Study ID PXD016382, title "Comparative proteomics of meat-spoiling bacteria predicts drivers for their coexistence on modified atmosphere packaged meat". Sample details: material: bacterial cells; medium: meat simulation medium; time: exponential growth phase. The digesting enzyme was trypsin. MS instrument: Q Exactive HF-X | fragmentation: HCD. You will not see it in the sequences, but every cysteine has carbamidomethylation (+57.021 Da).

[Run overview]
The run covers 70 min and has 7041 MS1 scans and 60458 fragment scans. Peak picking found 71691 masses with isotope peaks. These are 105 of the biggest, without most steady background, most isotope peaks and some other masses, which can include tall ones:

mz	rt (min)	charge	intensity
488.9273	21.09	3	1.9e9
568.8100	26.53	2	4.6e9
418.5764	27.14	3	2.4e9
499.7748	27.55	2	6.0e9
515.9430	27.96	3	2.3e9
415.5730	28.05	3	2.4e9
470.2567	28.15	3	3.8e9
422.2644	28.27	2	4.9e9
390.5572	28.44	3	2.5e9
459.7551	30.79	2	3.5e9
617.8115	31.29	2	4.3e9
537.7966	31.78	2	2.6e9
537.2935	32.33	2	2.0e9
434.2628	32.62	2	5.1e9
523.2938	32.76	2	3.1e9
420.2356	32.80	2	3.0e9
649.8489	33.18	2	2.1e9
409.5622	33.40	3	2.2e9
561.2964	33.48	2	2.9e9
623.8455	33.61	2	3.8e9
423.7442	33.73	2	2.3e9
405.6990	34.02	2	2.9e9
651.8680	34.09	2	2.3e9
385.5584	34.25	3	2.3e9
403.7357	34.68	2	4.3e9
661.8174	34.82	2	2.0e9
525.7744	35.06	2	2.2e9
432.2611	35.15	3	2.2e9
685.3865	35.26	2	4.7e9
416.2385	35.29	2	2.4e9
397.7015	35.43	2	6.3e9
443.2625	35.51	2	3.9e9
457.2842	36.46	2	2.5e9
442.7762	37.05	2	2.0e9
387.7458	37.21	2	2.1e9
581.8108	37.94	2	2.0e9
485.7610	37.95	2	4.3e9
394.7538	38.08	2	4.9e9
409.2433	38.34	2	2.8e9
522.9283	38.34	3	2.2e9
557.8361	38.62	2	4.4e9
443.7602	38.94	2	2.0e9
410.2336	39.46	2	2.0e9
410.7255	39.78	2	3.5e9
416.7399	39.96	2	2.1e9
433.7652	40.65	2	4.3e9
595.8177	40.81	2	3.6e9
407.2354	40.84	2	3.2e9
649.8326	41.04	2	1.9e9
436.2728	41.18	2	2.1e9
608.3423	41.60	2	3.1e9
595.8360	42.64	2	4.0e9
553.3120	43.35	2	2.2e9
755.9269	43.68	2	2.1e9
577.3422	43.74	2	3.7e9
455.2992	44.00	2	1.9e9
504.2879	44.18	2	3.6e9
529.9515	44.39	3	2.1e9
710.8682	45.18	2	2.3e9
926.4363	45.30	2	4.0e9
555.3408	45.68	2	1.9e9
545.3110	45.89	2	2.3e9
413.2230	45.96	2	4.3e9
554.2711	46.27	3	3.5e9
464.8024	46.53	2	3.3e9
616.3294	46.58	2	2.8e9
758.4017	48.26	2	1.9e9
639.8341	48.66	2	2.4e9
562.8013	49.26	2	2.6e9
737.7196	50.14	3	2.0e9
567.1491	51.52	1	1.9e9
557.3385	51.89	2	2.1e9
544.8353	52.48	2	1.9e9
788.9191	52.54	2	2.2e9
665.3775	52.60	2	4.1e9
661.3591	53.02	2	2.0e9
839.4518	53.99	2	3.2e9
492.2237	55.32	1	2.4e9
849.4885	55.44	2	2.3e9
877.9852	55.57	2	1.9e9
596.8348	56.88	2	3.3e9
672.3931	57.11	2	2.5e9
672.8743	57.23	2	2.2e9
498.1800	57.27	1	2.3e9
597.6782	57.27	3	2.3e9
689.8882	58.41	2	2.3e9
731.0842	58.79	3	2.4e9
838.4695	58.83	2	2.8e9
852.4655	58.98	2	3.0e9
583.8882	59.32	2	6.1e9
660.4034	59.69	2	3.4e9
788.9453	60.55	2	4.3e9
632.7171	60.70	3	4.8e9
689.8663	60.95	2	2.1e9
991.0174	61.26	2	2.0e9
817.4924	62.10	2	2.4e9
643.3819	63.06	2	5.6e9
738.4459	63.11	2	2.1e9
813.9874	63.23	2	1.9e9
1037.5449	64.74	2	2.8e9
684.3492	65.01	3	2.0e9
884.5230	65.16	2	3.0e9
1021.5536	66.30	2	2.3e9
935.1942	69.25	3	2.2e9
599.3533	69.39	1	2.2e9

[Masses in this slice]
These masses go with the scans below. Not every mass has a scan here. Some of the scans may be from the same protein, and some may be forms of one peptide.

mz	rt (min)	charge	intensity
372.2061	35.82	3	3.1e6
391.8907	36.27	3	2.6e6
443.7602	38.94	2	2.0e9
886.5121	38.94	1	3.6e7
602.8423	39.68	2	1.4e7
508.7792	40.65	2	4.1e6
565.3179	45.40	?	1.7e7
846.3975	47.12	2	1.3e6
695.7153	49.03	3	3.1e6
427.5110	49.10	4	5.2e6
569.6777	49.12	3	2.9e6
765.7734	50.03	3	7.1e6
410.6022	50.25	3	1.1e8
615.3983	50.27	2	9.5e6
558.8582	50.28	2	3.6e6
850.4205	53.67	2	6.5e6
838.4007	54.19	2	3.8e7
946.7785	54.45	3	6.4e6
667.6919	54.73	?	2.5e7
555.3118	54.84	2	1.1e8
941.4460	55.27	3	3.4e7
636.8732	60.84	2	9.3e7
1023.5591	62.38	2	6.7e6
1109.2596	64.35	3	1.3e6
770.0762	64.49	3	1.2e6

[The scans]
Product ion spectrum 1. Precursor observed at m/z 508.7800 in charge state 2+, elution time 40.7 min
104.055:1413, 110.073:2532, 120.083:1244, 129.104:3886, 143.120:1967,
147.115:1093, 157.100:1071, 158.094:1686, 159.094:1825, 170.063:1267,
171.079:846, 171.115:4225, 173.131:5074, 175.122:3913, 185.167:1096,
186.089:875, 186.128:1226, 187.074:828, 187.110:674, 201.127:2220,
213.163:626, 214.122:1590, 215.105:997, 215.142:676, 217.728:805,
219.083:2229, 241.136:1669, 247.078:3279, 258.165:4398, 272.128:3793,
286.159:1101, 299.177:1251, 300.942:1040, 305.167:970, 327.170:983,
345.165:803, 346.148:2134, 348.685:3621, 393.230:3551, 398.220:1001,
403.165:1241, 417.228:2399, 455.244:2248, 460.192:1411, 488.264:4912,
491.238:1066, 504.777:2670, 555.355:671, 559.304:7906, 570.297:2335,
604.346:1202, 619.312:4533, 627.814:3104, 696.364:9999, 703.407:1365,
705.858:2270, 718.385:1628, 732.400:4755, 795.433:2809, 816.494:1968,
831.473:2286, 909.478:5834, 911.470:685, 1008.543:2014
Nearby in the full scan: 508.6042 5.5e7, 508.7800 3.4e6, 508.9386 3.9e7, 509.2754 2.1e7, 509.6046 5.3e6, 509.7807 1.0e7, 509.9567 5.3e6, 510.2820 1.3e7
Ion assignments: a2 (158.094); y1 (175.122); b2 (186.089); b3 (299.177); y5 (619.312); y6 (718.385); y7 (831.473)
First choice: NALVSIEDR
Estimated probability: 90%
From: Penicillin-binding protein (CNY62_03345, A0A1D2LJQ6)
Apparently also in the isolation window: LGVDMVNVHAAGGQR (3+, m/z 508.61): b2 (171.115); y4 (417.228); y5 (488.264); y6 (559.304); y7 (696.364); y8 (795.433); y9 (909.478); y10 (1008.543)

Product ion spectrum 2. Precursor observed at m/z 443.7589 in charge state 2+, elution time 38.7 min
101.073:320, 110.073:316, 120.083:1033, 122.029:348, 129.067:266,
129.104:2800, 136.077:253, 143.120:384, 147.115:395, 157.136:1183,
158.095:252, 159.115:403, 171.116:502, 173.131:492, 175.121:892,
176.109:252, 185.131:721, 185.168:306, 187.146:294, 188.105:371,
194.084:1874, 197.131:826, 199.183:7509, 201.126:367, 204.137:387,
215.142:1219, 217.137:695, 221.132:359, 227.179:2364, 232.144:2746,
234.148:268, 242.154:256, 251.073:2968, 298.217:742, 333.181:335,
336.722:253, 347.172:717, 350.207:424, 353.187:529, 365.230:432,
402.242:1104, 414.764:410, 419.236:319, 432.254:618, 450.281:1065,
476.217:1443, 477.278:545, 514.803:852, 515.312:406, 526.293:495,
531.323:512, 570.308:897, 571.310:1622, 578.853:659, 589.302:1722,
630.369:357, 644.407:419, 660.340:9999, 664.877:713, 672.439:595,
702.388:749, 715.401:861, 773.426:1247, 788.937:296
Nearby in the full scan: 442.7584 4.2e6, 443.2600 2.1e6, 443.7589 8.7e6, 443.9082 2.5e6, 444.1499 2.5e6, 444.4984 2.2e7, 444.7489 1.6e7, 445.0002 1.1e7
Ion assignments: internal IA-CO (157.136); y1-NH3 (158.095); y1 (175.121); internal IA (185.131); a2 (199.183); b2 (227.179); y2 (232.144); b3 (298.217); y3 (347.172); y4 (476.217); y5 (589.302); y6 (660.340); y7 (773.426)
First choice: LIAIEDGR
Estimated probability: 99%
From: Cell division ATP-binding protein FtsE (ftsE, A0A1D2LB10)

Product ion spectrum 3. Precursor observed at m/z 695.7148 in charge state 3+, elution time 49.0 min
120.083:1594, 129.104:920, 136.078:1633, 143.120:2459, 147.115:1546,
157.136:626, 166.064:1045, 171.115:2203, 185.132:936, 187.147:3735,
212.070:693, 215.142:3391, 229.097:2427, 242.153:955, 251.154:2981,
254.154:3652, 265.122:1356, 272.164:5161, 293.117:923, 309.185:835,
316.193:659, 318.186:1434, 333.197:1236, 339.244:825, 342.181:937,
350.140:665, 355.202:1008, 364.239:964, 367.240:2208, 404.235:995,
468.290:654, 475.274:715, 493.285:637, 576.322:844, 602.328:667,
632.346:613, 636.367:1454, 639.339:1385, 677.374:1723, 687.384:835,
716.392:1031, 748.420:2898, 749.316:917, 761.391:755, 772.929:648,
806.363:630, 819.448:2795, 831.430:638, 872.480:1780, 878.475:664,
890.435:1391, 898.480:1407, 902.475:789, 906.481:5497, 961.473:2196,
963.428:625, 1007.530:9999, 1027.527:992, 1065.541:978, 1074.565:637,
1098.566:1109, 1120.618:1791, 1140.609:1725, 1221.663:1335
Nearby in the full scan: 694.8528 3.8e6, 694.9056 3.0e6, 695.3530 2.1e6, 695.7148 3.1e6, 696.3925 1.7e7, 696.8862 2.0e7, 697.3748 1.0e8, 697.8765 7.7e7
Ion assignments: imm. Y (136.078); b2-NH3 (212.070); b2 (229.097); b3 (342.181); y5 (636.367); y11^2+ (716.392); y12^2+ (772.929); y14^2+ (872.480); b15-H2O^2+ (878.475)
First choice: NNIAQIYNNYLKPINHR
Estimated probability: 80%
Other candidates: something else, 20%
From: Penicillin-binding protein (CNY62_03345, A0A1D2LJQ6), if the peptide is right
Apparently also in the isolation window: GITITSAATTAAWK (2+, m/z 696.39): y1 (147.115); b2 (171.115); b3 (272.164); y2 (333.197); y3 (404.235); y4 (475.274); y5 (576.322); y6 (677.374); y8 (819.448); y9 (906.481); y10 (1007.530); y11 (1120.618); y12 (1221.663)

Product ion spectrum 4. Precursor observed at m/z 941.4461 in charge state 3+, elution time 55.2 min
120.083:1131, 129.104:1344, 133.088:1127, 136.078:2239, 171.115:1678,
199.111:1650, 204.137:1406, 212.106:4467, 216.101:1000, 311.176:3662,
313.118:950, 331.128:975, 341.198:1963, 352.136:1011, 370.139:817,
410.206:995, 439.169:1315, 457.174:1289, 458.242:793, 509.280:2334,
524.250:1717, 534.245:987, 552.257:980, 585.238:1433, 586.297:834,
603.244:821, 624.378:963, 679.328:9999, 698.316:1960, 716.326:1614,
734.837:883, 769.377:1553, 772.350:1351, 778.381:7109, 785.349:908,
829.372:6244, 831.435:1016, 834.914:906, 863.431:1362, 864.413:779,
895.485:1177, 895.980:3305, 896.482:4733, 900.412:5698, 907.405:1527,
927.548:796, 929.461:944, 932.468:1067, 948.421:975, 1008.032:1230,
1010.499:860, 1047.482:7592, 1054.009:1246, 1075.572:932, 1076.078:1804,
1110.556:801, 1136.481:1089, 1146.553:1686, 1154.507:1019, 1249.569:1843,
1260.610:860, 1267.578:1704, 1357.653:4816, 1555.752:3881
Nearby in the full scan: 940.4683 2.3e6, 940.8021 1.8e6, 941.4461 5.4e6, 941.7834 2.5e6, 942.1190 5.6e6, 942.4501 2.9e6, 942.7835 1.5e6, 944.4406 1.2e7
Ion assignments: imm. F (120.083); y1-H2O (129.104); imm. Y (136.078); internal GL (171.115); internal PT (199.111); y2 (204.137); internal PN (212.106); b3 (216.101); internal PNV (311.176); b4-H2O (313.118); b4 (331.128); y3 (341.198); internal YMG (352.136); b5-H2O (370.139); internal PTPN (410.206); internal SYMG (439.169); b6-H2O (457.174); internal PTPNV (509.280); b7-H2O (585.238); b7 (603.244); y13^2+ (679.328); b8-H2O (698.316); b8 (716.326); y15-H2O^2+ (769.377); y7 (772.350); y15^2+ (778.381); b9-H2O (785.349); y8 (829.372); y17^2+ (863.431); y9 (900.412); b10-H2O (948.421); y10 (1047.482); y20^2+ (1054.009); y21^2+ (1110.556); b12-H2O (1136.481); y11 (1146.553); b13-H2O (1249.569); b13 (1267.578); y13 (1357.653); y15 (1555.752)
First choice: GGTDGSQLSYMGLPTPNVFAGGENMHGK
Estimated probability: 99%
From: Peptidase T (pepT, A0A1D2LGF3)

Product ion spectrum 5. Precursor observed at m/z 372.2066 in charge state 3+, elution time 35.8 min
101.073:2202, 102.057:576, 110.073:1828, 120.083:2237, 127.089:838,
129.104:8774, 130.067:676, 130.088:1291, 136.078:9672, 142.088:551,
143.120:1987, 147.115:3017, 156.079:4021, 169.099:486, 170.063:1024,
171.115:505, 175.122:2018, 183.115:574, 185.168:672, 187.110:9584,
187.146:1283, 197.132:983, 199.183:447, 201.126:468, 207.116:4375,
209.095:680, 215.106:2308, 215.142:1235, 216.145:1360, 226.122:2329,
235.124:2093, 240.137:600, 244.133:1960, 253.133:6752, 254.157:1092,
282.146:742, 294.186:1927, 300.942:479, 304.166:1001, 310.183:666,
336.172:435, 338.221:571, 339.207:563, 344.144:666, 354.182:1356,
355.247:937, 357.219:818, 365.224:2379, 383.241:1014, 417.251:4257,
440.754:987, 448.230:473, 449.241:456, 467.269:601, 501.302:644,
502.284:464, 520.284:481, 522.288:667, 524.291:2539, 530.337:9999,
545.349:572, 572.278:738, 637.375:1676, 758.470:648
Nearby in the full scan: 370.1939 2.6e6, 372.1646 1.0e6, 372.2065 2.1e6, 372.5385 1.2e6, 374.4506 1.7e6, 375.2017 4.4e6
Ion assignments: imm. H (110.073); imm. Y (136.078); y1 (156.079); a2 (207.116); y2-H2O (235.124); y2 (253.133); y6-H2O^2+ (310.183); y3-H2O (336.172); y3 (354.182); internal DKL (357.219); y7^2+ (383.241); y8^2+ (440.754); y4 (467.269); internal YDKL (520.284); y9^2+ (522.288); y5 (524.291); y6 (637.375)
First choice: AYDKLGITPH
Estimated probability: 99%
From: Peptidase T (pepT, A0A1D2LGF3)

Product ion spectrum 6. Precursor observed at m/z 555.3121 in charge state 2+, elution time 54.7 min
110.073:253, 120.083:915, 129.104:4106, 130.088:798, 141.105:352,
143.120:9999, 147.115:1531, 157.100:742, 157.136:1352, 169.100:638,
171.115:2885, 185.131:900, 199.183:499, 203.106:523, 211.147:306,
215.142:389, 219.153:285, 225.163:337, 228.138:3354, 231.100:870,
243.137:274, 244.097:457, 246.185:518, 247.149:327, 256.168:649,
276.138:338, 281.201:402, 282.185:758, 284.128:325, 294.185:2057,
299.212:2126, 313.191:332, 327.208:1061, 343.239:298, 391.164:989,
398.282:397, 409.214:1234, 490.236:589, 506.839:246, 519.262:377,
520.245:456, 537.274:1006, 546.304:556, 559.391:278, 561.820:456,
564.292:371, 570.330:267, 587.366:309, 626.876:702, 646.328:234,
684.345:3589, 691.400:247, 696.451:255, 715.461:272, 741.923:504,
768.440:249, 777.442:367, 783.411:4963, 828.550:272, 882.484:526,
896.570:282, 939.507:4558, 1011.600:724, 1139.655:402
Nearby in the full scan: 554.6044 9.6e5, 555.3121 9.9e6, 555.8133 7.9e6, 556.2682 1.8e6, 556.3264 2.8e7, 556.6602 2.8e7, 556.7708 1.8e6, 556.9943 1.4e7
Ion assignments: imm. F (120.083); y1-H2O (129.104); y1-NH3 (130.088); a2 (143.120); y1 (147.115); internal GV (157.100); b2 (171.115); internal VF-CO (219.153); b3 (228.138); internal QD (244.097); internal VF (247.149); internal GVV (256.168); internal FQ (276.138); y2 (294.185); a4 (299.212); b4 (327.208); internal FQD (391.164); y3 (409.214); internal VFQD (490.236); y4-H2O (519.262); y4-NH3 (520.245); y4 (537.274); parent-H2O^2+ (546.304); y5 (684.345); y6 (783.411); y7 (882.484); y8 (939.507)
First choice: GIGVVFQDFK
Estimated probability: 99%
From: Cell division ATP-binding protein FtsE (ftsE, A0A1D2LB10)

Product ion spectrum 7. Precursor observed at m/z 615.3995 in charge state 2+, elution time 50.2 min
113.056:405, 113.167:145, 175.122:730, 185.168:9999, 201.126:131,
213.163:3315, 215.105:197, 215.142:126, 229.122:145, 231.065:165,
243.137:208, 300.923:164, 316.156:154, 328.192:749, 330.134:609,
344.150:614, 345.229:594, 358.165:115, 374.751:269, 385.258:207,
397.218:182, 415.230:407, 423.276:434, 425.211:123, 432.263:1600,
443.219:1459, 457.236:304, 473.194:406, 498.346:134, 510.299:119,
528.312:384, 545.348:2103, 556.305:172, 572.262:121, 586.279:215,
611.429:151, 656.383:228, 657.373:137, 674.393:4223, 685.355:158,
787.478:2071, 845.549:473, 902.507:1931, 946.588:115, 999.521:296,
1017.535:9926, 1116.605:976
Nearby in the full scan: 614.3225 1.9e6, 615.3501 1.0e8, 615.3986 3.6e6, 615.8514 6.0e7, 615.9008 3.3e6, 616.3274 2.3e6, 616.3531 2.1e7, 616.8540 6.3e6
Ion assignments: y1 (175.122); y6^2+ (374.751); y3 (385.258); y7^2+ (423.276); y4 (498.346); y5 (611.429); y7 (845.549); y8 (946.588)
First choice: LGITPHIIPIR
Estimated probability: 90%
From: Peptidase T (pepT, A0A1D2LGF3)
Apparently also in the isolation window: LVDDIEISGIR (2+, m/z 615.35): b2 (213.163); b3 (328.192); y3 (345.229); y4 (432.263); b4 (443.219); y5 (545.348); b5 (556.305); y6 (674.393); y7 (787.478); y8 (902.507); y9 (1017.535); y10 (1116.605)

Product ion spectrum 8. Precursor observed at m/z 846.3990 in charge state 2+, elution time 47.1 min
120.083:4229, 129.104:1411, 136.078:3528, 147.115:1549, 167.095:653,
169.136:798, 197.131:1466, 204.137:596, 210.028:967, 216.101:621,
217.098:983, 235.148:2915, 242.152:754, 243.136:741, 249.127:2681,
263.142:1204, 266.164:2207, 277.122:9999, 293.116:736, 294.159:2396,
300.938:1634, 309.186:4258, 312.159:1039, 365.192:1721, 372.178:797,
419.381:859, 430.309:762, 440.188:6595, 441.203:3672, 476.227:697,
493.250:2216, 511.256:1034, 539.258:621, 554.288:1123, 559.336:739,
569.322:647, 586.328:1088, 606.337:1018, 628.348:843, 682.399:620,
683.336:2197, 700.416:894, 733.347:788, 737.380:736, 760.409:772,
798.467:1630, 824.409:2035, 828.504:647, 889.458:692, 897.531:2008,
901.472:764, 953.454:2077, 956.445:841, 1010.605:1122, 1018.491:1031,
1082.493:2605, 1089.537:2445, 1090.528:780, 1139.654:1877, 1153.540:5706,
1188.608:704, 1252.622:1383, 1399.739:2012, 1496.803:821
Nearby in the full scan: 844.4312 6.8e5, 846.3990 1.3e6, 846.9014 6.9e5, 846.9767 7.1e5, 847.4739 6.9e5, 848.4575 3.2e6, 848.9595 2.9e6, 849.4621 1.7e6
Ion assignments: imm. F (120.083); y1-H2O (129.104); imm. Y (136.078); y1 (147.115); internal YV-CO (235.148); internal IQ (242.152); a2 (249.127); internal YV (263.142); b2 (277.122); internal EY (293.116); y3 (365.192); b3 (440.188); y4-NH3 (476.227); y4 (493.250); b4 (539.258); y5 (606.337); y6 (737.380); y7-CH4SO (760.409); y7 (824.409); y8-CH4SO (889.458); y8 (953.454); y9 (1082.493); y10-CH4SO (1089.537); y10 (1153.540); y11-CH4SO (1188.608)
First choice: FEYVAEESMIQAM(+15.99)K
Estimated probability: 99%
From: Peptidase T (pepT, A0A1D2LGF3)

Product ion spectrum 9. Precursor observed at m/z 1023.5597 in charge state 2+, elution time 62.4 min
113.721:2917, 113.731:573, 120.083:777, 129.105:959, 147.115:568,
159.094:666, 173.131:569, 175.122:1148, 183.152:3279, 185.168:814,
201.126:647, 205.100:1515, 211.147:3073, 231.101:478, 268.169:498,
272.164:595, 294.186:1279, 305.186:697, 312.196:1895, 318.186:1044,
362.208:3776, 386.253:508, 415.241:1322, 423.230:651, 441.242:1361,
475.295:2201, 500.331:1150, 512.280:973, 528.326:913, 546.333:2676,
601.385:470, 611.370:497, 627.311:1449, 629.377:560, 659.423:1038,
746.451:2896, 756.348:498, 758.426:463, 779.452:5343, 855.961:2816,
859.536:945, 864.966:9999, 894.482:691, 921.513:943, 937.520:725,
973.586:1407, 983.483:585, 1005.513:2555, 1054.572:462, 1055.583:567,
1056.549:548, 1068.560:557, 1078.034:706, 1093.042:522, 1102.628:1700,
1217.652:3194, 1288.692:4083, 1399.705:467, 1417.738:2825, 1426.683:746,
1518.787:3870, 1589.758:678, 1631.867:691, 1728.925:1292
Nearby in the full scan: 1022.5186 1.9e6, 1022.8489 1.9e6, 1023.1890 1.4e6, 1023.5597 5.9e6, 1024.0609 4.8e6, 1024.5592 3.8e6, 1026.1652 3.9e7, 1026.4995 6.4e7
Ion assignments: imm. F (120.083); y1-H2O (129.105); y1 (147.115); internal LP-CO (183.152); b2 (205.100); internal LP (211.147); internal TE (231.101); internal GLP (268.169); internal PLT-H2O (294.186); y3 (305.186); internal PLT (312.196); b3 (318.186); y4 (362.208); b4 (415.241); internal PLTE (441.242); y5 (475.295); a5 (500.331); internal PLTEA (512.280); b5 (528.326); y6 (546.333); b6-H2O (611.370); internal PLTEAD (627.311); b6 (629.377); y7 (659.423); y8 (746.451); b7 (758.426); y17-H2O^2+ (855.961); y9 (859.536); y17^2+ (864.966); y18^2+ (921.513); y10 (973.586); y11 (1102.628); y12 (1217.652); y13 (1288.692); y14 (1417.738); y15 (1518.787); y16 (1631.867); y17 (1728.925)
First choice: FGLPLTEADENLSLALGGTK
Estimated probability: 99%
From: Penicillin-binding protein (CNY62_03345, A0A1D2LJQ6)
Apparently also in the isolation window: TVAWYDNEMSYTAQLVR (2+, m/z 1024.00): y1 (175.122); b2 (201.126); b3 (272.164); y8 (937.520); y9 (1068.560); y12 (1426.683); y13 (1589.758)

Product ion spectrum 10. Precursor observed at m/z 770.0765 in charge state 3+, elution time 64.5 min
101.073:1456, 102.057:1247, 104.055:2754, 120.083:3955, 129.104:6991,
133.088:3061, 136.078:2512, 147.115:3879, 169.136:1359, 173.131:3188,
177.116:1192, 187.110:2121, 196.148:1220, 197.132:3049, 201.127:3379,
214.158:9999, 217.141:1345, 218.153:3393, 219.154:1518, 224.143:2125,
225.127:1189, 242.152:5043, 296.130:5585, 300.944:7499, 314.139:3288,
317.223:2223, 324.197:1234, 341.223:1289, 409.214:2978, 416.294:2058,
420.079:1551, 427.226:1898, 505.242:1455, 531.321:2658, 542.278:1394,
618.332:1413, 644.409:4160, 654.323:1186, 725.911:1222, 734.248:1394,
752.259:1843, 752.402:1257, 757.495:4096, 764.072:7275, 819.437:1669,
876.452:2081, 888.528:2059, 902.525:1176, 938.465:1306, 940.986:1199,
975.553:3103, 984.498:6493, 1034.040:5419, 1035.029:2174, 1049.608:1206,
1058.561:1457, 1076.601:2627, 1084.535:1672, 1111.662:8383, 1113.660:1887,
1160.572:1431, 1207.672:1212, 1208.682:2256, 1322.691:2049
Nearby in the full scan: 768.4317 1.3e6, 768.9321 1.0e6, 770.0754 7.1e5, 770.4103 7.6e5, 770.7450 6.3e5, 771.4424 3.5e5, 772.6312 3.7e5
Ion assignments: a1 (101.073); imm. E (102.057); imm. M (104.055); y1-H2O (129.104); y1 (147.115); internal VS (187.110); y2-NH3 (201.127); a2 (214.158); y2 (218.153); b2-H2O (224.143); b2-NH3 (225.127); b2 (242.152); y3 (317.223); b3-NH3 (324.197); b3 (341.223); y4 (416.294); y5 (531.321); b10-H2O^2+ (542.278); y6 (644.409); b6-H2O (654.323); y7 (757.495); parent-H2O^3+ (764.072); y16^2+ (876.452); y8 (888.528); b17-NH3^2+ (938.465); y17^2+ (940.986); y9 (975.553); y18^2+ (984.498); y19^2+ (1034.040); y10 (1076.601); b10-NH3 (1084.535); y11 (1207.672); y12 (1322.691)
First choice: QIVSEDVSKDMTSMLLDVVAK
Estimated probability: 99%
From: Penicillin-binding protein (CNY62_03345, A0A1D2LJQ6)

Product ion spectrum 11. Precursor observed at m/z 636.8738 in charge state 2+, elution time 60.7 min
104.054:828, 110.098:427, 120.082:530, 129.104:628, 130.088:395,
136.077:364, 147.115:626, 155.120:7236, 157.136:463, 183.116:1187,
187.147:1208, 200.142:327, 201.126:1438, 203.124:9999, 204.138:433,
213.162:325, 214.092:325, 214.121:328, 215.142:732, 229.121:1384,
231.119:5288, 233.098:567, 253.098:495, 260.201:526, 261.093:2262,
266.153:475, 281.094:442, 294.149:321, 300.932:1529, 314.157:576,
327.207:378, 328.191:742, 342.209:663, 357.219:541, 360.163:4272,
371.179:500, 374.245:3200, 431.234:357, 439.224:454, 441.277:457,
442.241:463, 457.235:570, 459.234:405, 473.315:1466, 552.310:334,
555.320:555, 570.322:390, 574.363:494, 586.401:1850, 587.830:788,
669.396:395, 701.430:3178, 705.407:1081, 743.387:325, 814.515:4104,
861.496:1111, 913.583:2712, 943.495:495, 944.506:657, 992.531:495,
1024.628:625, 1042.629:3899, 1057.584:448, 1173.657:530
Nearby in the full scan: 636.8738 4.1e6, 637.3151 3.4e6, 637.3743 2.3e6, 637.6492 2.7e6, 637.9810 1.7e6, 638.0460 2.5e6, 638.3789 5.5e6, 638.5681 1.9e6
Ion assignments: imm. M (104.054); y1-H2O (129.104); y1-NH3 (130.088); y1 (147.115); internal EV-CO (201.126); a2 (203.124); internal VL (213.162); internal VN (214.121); internal EV (229.121); b2 (231.119); internal ME-CO (233.098); y2 (260.201); internal ME (261.093); internal LVN (327.207); internal VLD (328.191); y6-H2O^2+ (342.209); y3-NH3 (357.219); b3 (360.163); y3 (374.245); internal VLDL (441.277); internal EVLD (457.235); b4 (459.234); y4 (473.315); y5 (586.401); y6 (701.430); y7 (814.515); y8 (913.583); y9-H2O (1024.628); y9 (1042.629)
First choice: VMEVLDLVNLK
Estimated probability: 99%
From: Cell division ATP-binding protein FtsE (ftsE, A0A1D2LB10)

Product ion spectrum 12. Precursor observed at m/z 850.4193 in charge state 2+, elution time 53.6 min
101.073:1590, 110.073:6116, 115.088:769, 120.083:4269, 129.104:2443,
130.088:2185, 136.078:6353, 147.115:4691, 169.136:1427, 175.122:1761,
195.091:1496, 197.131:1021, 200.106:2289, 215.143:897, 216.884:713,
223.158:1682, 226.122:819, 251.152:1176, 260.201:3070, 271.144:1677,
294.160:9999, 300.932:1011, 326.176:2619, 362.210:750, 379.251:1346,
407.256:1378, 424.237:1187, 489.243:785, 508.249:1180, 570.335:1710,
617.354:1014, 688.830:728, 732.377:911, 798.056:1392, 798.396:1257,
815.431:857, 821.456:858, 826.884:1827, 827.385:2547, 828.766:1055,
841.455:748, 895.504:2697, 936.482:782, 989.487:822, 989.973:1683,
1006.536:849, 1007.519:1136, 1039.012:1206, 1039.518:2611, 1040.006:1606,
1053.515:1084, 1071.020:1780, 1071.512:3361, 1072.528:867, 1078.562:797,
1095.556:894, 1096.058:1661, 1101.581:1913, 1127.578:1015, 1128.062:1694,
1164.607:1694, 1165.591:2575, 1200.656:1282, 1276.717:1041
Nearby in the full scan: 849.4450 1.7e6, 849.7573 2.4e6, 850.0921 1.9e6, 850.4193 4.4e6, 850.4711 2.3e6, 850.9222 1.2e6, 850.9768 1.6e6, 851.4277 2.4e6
Ion assignments: imm. F (120.083); y1-H2O (129.104); y1-NH3 (130.088); imm. Y (136.078); y1 (147.115); y2 (260.201); y5 (617.354); y7 (821.456); y8 (936.482); y9 (1007.519); y10 (1078.562); y11 (1165.591)
First choice: YSNGISAAN(+0.98)GFDIEIK
Estimated probability: 98%
From: Cell division ATP-binding protein FtsE (ftsE, A0A1D2LB10)

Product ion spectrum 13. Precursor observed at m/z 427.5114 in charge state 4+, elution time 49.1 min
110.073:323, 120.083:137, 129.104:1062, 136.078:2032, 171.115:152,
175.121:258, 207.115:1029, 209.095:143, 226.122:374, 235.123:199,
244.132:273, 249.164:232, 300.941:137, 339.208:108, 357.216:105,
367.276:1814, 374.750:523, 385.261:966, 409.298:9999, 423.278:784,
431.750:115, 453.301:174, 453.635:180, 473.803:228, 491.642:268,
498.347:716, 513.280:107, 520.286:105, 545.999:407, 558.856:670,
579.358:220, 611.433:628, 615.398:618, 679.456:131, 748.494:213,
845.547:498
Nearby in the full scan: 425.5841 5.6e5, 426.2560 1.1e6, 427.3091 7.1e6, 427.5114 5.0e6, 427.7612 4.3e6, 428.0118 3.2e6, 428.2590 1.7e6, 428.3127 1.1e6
Against scan 7, this peptide measures about 477.23 Da heavier. The peaks in common include scan 7's y1, y3, y4, y5, y6^2+, y7 and y7^2+.
Ion assignments: imm. H (110.073); imm. Y (136.078); y1 (175.121); a2 (207.115); internal DKL (357.216); y6^2+ (374.750); y3 (385.261); y7^2+ (423.278); y12^3+ (453.301); y12^3+ 13C (453.635); y8^2+ (473.803); y13^3+ (491.642); y4 (498.347); internal YDKL (520.286); y14^3+ (545.999); y10^2+ (558.856); y5 (611.433); y11^2+ (615.398); y6 (748.494); y7 (845.547)
First choice: AYDKLGITPHIIPIR
Estimated probability: 99%
From: Peptidase T (pepT, A0A1D2LGF3)

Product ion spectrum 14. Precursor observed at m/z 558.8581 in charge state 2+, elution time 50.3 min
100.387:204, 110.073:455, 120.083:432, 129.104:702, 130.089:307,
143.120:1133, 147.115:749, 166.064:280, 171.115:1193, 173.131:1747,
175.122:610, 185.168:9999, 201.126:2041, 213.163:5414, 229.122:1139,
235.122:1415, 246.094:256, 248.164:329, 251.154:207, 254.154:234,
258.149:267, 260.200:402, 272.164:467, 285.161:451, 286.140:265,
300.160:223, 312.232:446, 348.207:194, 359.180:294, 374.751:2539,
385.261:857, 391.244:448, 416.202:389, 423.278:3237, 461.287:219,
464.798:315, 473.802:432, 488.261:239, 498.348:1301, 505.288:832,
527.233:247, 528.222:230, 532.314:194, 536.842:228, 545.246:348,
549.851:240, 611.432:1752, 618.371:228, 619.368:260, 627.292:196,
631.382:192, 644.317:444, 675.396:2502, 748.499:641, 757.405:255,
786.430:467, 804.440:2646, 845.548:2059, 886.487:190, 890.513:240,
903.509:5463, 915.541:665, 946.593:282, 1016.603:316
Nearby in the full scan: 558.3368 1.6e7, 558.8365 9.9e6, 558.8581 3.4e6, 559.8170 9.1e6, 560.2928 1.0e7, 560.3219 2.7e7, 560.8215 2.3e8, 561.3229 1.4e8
Against scan 7, this peptide measures about 113.08 Da lighter. The two peak together, so the shorter may have broken off the longer in the ion source. The peaks in common include that scan's y1, y3, y4, y5, y6^2+, y7, y7^2+ and y8.
Ion assignments: imm. H (110.073); a2 (143.120); b2 (171.115); y1 (175.122); b3-H2O (254.154); b3 (272.164); internal PHI (348.207); y6^2+ (374.751); y3 (385.261); y7^2+ (423.278); y8-H2O^2+ (464.798); y8^2+ (473.802); y4 (498.348); parent-H2O^2+ (549.851); y5 (611.432); b6 (619.368); y6 (748.499); y7 (845.548); y8 (946.593)
First choice: GITPHIIPIR
Estimated probability: 99%
From: Peptidase T (pepT, A0A1D2LGF3)

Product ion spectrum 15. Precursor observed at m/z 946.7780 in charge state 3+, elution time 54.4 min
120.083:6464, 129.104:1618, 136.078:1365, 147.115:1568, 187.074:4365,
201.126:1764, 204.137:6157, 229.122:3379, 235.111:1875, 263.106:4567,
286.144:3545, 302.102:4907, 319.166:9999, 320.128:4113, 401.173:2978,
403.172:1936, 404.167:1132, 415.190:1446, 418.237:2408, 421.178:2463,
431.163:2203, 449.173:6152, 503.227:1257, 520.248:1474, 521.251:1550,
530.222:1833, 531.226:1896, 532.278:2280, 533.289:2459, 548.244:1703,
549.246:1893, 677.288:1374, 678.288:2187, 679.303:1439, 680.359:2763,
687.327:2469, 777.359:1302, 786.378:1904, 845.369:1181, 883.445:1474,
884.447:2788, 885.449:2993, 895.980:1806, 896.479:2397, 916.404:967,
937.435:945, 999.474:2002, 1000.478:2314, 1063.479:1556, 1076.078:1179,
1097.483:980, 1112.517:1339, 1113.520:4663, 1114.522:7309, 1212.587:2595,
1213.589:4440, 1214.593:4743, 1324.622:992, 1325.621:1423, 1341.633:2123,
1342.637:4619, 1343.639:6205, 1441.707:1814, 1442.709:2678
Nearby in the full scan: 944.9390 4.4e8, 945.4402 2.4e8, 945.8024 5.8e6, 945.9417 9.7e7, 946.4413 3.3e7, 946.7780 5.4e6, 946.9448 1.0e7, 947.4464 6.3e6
Against scan 4, this peptide measures about 16.00 Da heavier. The peaks in common include scan 4's y2. Shifted by that mass, divided by the ion's charge: scan 4's y8 to 845.369, y9 to 916.404, y10 to 1063.479, y13^2+ to 687.327, y15^2+ to 786.378.
Ion assignments: imm. F (120.083); y1-H2O (129.104); imm. Y (136.078); y1 (147.115); y2 (204.137); y13^2+ (687.327); y15^2+ (786.378); y8 (845.369); y9 (916.404); y10-CH4SO (999.474); y10-CH4SO 13C (1000.478); y10 (1063.479); b11 (1097.483); y12-CH4SO (1212.587)
First choice: GGTDGSQLSYMGLPTPNVFAGGENM(+15.99)HGK
Estimated probability: 90%
From: Peptidase T (pepT, A0A1D2LGF3)

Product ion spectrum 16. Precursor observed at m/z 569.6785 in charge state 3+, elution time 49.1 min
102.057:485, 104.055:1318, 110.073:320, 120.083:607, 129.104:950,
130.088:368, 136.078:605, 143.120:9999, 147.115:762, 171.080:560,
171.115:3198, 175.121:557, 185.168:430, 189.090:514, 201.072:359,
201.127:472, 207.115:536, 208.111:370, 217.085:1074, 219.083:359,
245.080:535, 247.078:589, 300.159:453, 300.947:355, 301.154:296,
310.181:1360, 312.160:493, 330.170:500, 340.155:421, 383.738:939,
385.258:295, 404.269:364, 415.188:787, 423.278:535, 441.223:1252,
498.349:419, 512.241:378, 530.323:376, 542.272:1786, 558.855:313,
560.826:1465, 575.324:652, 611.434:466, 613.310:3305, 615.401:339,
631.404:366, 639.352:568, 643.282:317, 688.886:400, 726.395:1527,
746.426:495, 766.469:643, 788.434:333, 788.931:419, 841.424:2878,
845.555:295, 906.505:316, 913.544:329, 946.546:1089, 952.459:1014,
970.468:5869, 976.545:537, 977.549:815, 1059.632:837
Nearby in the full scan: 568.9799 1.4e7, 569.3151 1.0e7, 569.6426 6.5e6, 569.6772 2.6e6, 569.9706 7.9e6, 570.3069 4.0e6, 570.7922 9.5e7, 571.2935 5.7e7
The same neutral mass as scan 13, in a different charge state and at about the same time. Recurring here: that scan's y1, y3, y4, y5, y7, y7^2+, y10^2+ and y11^2+.
Ion assignments: imm. H (110.073); imm. Y (136.078); y1 (175.121); a2 (207.115); y3 (385.258); y7^2+ (423.278); y4 (498.349); y10^2+ (558.855); y5 (611.434); y11^2+ (615.401); y7 (845.555)
First choice: AYDKLGITPHIIPIR
Estimated probability: 90%
From: Peptidase T (pepT, A0A1D2LGF3)

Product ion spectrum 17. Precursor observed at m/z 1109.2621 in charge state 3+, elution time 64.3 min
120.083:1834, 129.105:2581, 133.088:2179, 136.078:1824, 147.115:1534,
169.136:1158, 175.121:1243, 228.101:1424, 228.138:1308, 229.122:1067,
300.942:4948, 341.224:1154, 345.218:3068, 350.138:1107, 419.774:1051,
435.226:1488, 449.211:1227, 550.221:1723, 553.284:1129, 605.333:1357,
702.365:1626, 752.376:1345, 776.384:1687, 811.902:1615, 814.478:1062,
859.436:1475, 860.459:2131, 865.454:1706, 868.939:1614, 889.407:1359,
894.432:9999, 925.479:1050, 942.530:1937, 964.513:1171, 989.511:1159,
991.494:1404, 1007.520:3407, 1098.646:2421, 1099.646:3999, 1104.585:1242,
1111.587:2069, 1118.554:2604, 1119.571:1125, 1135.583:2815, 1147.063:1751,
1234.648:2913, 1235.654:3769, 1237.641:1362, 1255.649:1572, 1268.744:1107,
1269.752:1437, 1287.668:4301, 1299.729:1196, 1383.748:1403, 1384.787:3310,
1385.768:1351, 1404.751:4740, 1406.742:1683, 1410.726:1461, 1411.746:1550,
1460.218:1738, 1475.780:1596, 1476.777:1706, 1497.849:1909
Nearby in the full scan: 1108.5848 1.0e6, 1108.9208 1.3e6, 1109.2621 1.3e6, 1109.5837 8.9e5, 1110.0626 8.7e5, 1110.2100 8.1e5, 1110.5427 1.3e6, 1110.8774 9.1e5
Ion assignments: imm. F (120.083); y1-H2O (129.105); imm. Y (136.078); y1 (147.115); internal LVQ (341.224); y3 (345.218); internal PSSYD (550.221); b4 (553.284); b14^2+ (776.384); b15^2+ (811.902); b16-H2O^2+ (859.436); y8 (894.432); y9-H2O (989.511); y9 (1007.520); y10-NH3 (1118.554); y10 (1135.583); y11 (1234.648); y11 13C (1235.654); y13 (1404.751); y14 (1475.780); y14 13C (1476.777)
First choice: YFNKPASDVTIEEGALLAGLVQLPSSYDPTK with an M+2 precursor
Estimated probability: 90%
From: Penicillin-binding protein (CNY62_03345, A0A1D2LJQ6)

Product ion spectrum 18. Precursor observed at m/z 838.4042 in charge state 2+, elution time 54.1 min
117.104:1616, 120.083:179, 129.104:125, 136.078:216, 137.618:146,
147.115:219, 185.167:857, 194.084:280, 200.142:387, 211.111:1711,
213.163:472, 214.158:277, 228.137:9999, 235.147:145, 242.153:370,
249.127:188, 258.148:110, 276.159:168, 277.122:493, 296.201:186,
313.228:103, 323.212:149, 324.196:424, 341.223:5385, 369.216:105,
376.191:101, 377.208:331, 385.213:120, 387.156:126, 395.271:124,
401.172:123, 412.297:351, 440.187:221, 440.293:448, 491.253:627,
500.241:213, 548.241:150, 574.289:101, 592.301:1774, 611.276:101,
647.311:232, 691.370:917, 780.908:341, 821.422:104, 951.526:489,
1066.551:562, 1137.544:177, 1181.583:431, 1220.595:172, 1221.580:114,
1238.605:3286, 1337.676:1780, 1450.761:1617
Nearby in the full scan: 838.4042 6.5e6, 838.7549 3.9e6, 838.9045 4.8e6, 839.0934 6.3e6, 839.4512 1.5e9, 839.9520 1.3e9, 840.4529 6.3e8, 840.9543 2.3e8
Compared with scan 8, the neutral mass is about 15.99 Da lighter. The peaks in common include scan 8's b2, b3 and y1. Shifted by that mass: scan 8's y10 to 1137.544.
Ion assignments: imm. F (120.083); imm. Y (136.078); y1 (147.115); a2 (249.127); b2 (277.122); b3 (440.187); y10 (1137.544)
First choice: FEYVAEESMIQAMK
Estimated probability: 90%
From: Peptidase T (pepT, A0A1D2LGF3)

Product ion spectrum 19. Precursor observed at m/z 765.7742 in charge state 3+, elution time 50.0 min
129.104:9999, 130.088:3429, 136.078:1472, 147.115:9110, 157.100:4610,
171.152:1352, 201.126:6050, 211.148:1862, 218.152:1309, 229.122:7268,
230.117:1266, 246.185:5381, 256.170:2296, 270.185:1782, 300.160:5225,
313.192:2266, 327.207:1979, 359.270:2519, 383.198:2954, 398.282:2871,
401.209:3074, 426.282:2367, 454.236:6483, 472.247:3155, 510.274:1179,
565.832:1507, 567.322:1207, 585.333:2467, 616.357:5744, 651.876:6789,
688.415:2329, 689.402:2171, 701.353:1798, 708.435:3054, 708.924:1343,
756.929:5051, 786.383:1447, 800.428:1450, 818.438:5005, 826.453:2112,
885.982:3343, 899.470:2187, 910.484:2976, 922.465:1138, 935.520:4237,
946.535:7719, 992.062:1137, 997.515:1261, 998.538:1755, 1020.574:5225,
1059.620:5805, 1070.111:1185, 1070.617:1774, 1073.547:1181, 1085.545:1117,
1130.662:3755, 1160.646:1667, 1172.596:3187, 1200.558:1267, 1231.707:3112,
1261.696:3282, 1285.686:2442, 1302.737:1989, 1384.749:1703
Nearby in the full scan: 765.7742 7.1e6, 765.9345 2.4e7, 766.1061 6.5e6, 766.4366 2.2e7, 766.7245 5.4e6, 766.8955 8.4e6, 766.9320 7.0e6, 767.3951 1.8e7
Ion assignments: a2 (129.104); y1-NH3 (130.088); y1 (147.115); b2 (157.100); y2-NH3 (201.126); y2 (218.152); b3 (256.170); internal VGL (270.185); b4 (313.192); a5 (398.282); b5 (426.282); b14-H2O^2+ (616.357); y6 (688.415); y17-H2O^2+ (826.453); y18^2+ (885.982); y19^2+ (935.520); y20^2+ (992.062); y21^2+ (1020.574); y22^2+ (1070.111); y22^2+ 13C (1070.617); y12 (1160.646); b14-H2O (1231.707); y13 (1261.696)
First choice: GVVGLVTTGHITGGGSTLTQQLAK
Estimated probability: 90%
From: Penicillin-binding protein (CNY62_03345, A0A1D2LJQ6)
Apparently also in the isolation window: DLATALKENSELVK (2+, m/z 765.94): b2 (229.122); y2 (246.185); b3 (300.160); y3 (359.270); b4 (401.209); b5 (472.247); b6 (585.333); y7 (818.438); y8 (946.535); y9 (1059.620); y10 (1130.662); b11 (1172.596); b12 (1285.686); b13 (1384.749)

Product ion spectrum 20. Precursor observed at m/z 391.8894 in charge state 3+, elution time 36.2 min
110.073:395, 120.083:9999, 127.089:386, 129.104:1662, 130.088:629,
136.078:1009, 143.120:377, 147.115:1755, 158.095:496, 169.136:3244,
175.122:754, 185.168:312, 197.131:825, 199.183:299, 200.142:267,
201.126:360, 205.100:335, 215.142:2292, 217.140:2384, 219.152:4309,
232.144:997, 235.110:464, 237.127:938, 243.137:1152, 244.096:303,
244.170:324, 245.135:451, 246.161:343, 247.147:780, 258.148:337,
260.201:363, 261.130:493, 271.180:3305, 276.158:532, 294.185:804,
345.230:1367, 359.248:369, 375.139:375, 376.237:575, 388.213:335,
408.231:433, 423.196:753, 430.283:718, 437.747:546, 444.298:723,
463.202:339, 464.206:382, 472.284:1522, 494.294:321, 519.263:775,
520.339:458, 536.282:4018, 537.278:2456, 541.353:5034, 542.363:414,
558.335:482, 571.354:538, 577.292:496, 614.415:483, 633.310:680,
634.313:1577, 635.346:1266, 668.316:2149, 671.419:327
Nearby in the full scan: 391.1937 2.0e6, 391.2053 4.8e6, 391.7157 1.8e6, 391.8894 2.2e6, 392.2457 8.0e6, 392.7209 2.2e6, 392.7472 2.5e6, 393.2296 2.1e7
Ion assignments: y1-H2O (129.104); y1-NH3 (130.088); y1 (147.115); y2-H2O (258.148); y2 (276.158); y7^2+ (437.747); y8^2+ (494.294); y5 (633.310)
First choice: GEIKIEEVEK
Estimated probability: 40%
Other candidates: NALVSIEDRR with an M+1 precursor, 20%; something else, 40%
More than one peptide fits the precursor and some of the fragments.

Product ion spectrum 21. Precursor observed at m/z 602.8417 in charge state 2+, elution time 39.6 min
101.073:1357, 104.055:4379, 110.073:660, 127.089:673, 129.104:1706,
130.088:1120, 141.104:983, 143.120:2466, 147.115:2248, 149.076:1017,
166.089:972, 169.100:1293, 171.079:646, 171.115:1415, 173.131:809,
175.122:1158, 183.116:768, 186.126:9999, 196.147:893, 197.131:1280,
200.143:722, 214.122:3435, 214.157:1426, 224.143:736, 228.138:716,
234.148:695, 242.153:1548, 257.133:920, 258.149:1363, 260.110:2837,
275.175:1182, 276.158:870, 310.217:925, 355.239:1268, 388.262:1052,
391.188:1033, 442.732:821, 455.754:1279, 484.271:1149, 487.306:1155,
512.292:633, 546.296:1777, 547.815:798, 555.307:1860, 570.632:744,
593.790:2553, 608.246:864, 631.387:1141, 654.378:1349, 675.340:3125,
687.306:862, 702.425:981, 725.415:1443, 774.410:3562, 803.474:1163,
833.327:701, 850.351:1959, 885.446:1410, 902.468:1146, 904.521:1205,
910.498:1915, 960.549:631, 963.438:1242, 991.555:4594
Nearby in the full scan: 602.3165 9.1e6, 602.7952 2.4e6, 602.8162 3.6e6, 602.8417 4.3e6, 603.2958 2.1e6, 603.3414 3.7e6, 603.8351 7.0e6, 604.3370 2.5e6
Ion assignments: y1-H2O (129.104); y1-NH3 (130.088); y1 (147.115); a2 (186.126); b2 (214.122); y2 (234.148); y6 (631.387); y7 (702.425); y8 (803.474); y9 (904.521); y10 (991.555)
First choice: NVSTTAGNILSK
Estimated probability: 99%
From: Penicillin-binding protein (CNY62_03345, A0A1D2LJQ6)

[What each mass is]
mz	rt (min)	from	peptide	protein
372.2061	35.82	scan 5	AYDKLGITPH	pepT
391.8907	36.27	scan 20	GEIKIEEVEK (only a guess)	-
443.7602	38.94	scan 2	LIAIEDGR	ftsE
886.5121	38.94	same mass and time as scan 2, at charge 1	LIAIEDGR	ftsE
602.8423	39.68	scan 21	NVSTTAGNILSK	Penicillin-binding protein (A0A1D2LJQ6)
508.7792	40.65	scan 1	NALVSIEDR	Penicillin-binding protein (A0A1D2LJQ6)
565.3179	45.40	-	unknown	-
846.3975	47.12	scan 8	FEYVAEESMIQAM(+15.99)K	pepT
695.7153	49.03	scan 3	NNIAQIYNNYLKPINHR (uncertain)	Penicillin-binding protein (A0A1D2LJQ6), if the peptide is right
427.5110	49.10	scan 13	AYDKLGITPHIIPIR	pepT
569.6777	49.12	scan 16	AYDKLGITPHIIPIR	pepT
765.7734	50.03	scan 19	GVVGLVTTGHITGGGSTLTQQLAK	Penicillin-binding protein (A0A1D2LJQ6)
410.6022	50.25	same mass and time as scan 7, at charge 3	LGITPHIIPIR	pepT
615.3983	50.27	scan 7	LGITPHIIPIR	pepT
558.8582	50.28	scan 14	GITPHIIPIR	pepT
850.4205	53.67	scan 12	YSNGISAAN(+0.98)GFDIEIK	ftsE
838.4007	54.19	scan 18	FEYVAEESMIQAMK	pepT
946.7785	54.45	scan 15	GGTDGSQLSYMGLPTPNVFAGGENM(+15.99)HGK	pepT
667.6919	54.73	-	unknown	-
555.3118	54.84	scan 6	GIGVVFQDFK	ftsE
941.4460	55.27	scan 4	GGTDGSQLSYMGLPTPNVFAGGENMHGK	pepT
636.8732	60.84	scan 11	VMEVLDLVNLK	ftsE
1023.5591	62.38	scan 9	FGLPLTEADENLSLALGGTK	Penicillin-binding protein (A0A1D2LJQ6)
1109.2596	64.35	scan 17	YFNKPASDVTIEEGALLAGLVQLPSSYDPTK with an M+2 precursor	Penicillin-binding protein (A0A1D2LJQ6)
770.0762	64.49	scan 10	QIVSEDVSKDMTSMLLDVVAK	Penicillin-binding protein (A0A1D2LJQ6)

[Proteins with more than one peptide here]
- Scans 1, 9, 10, 17, 19 and 21: 6 peptides of Penicillin-binding protein (CNY62_03345, A0A1D2LJQ6). These scans cover residues 102-110, 126-149, 205-235, 463-482, 531-551 and 616-627 of its 699 residues. Scan 3 may belong here too.
- Scans 2, 6, 11 and 12: 4 peptides of Cell division ATP-binding protein FtsE (ftsE, A0A1D2LB10). These scans cover residues 11-26, 80-89, 118-128 and 207-214 of its 228 residues.
- Scans 4, 5, 7, 8, 13, 14, 15, 16 and 18: 6 peptides of Peptidase T (pepT, A0A1D2LGF3). These scans cover residues 339-395 of its 406 residues.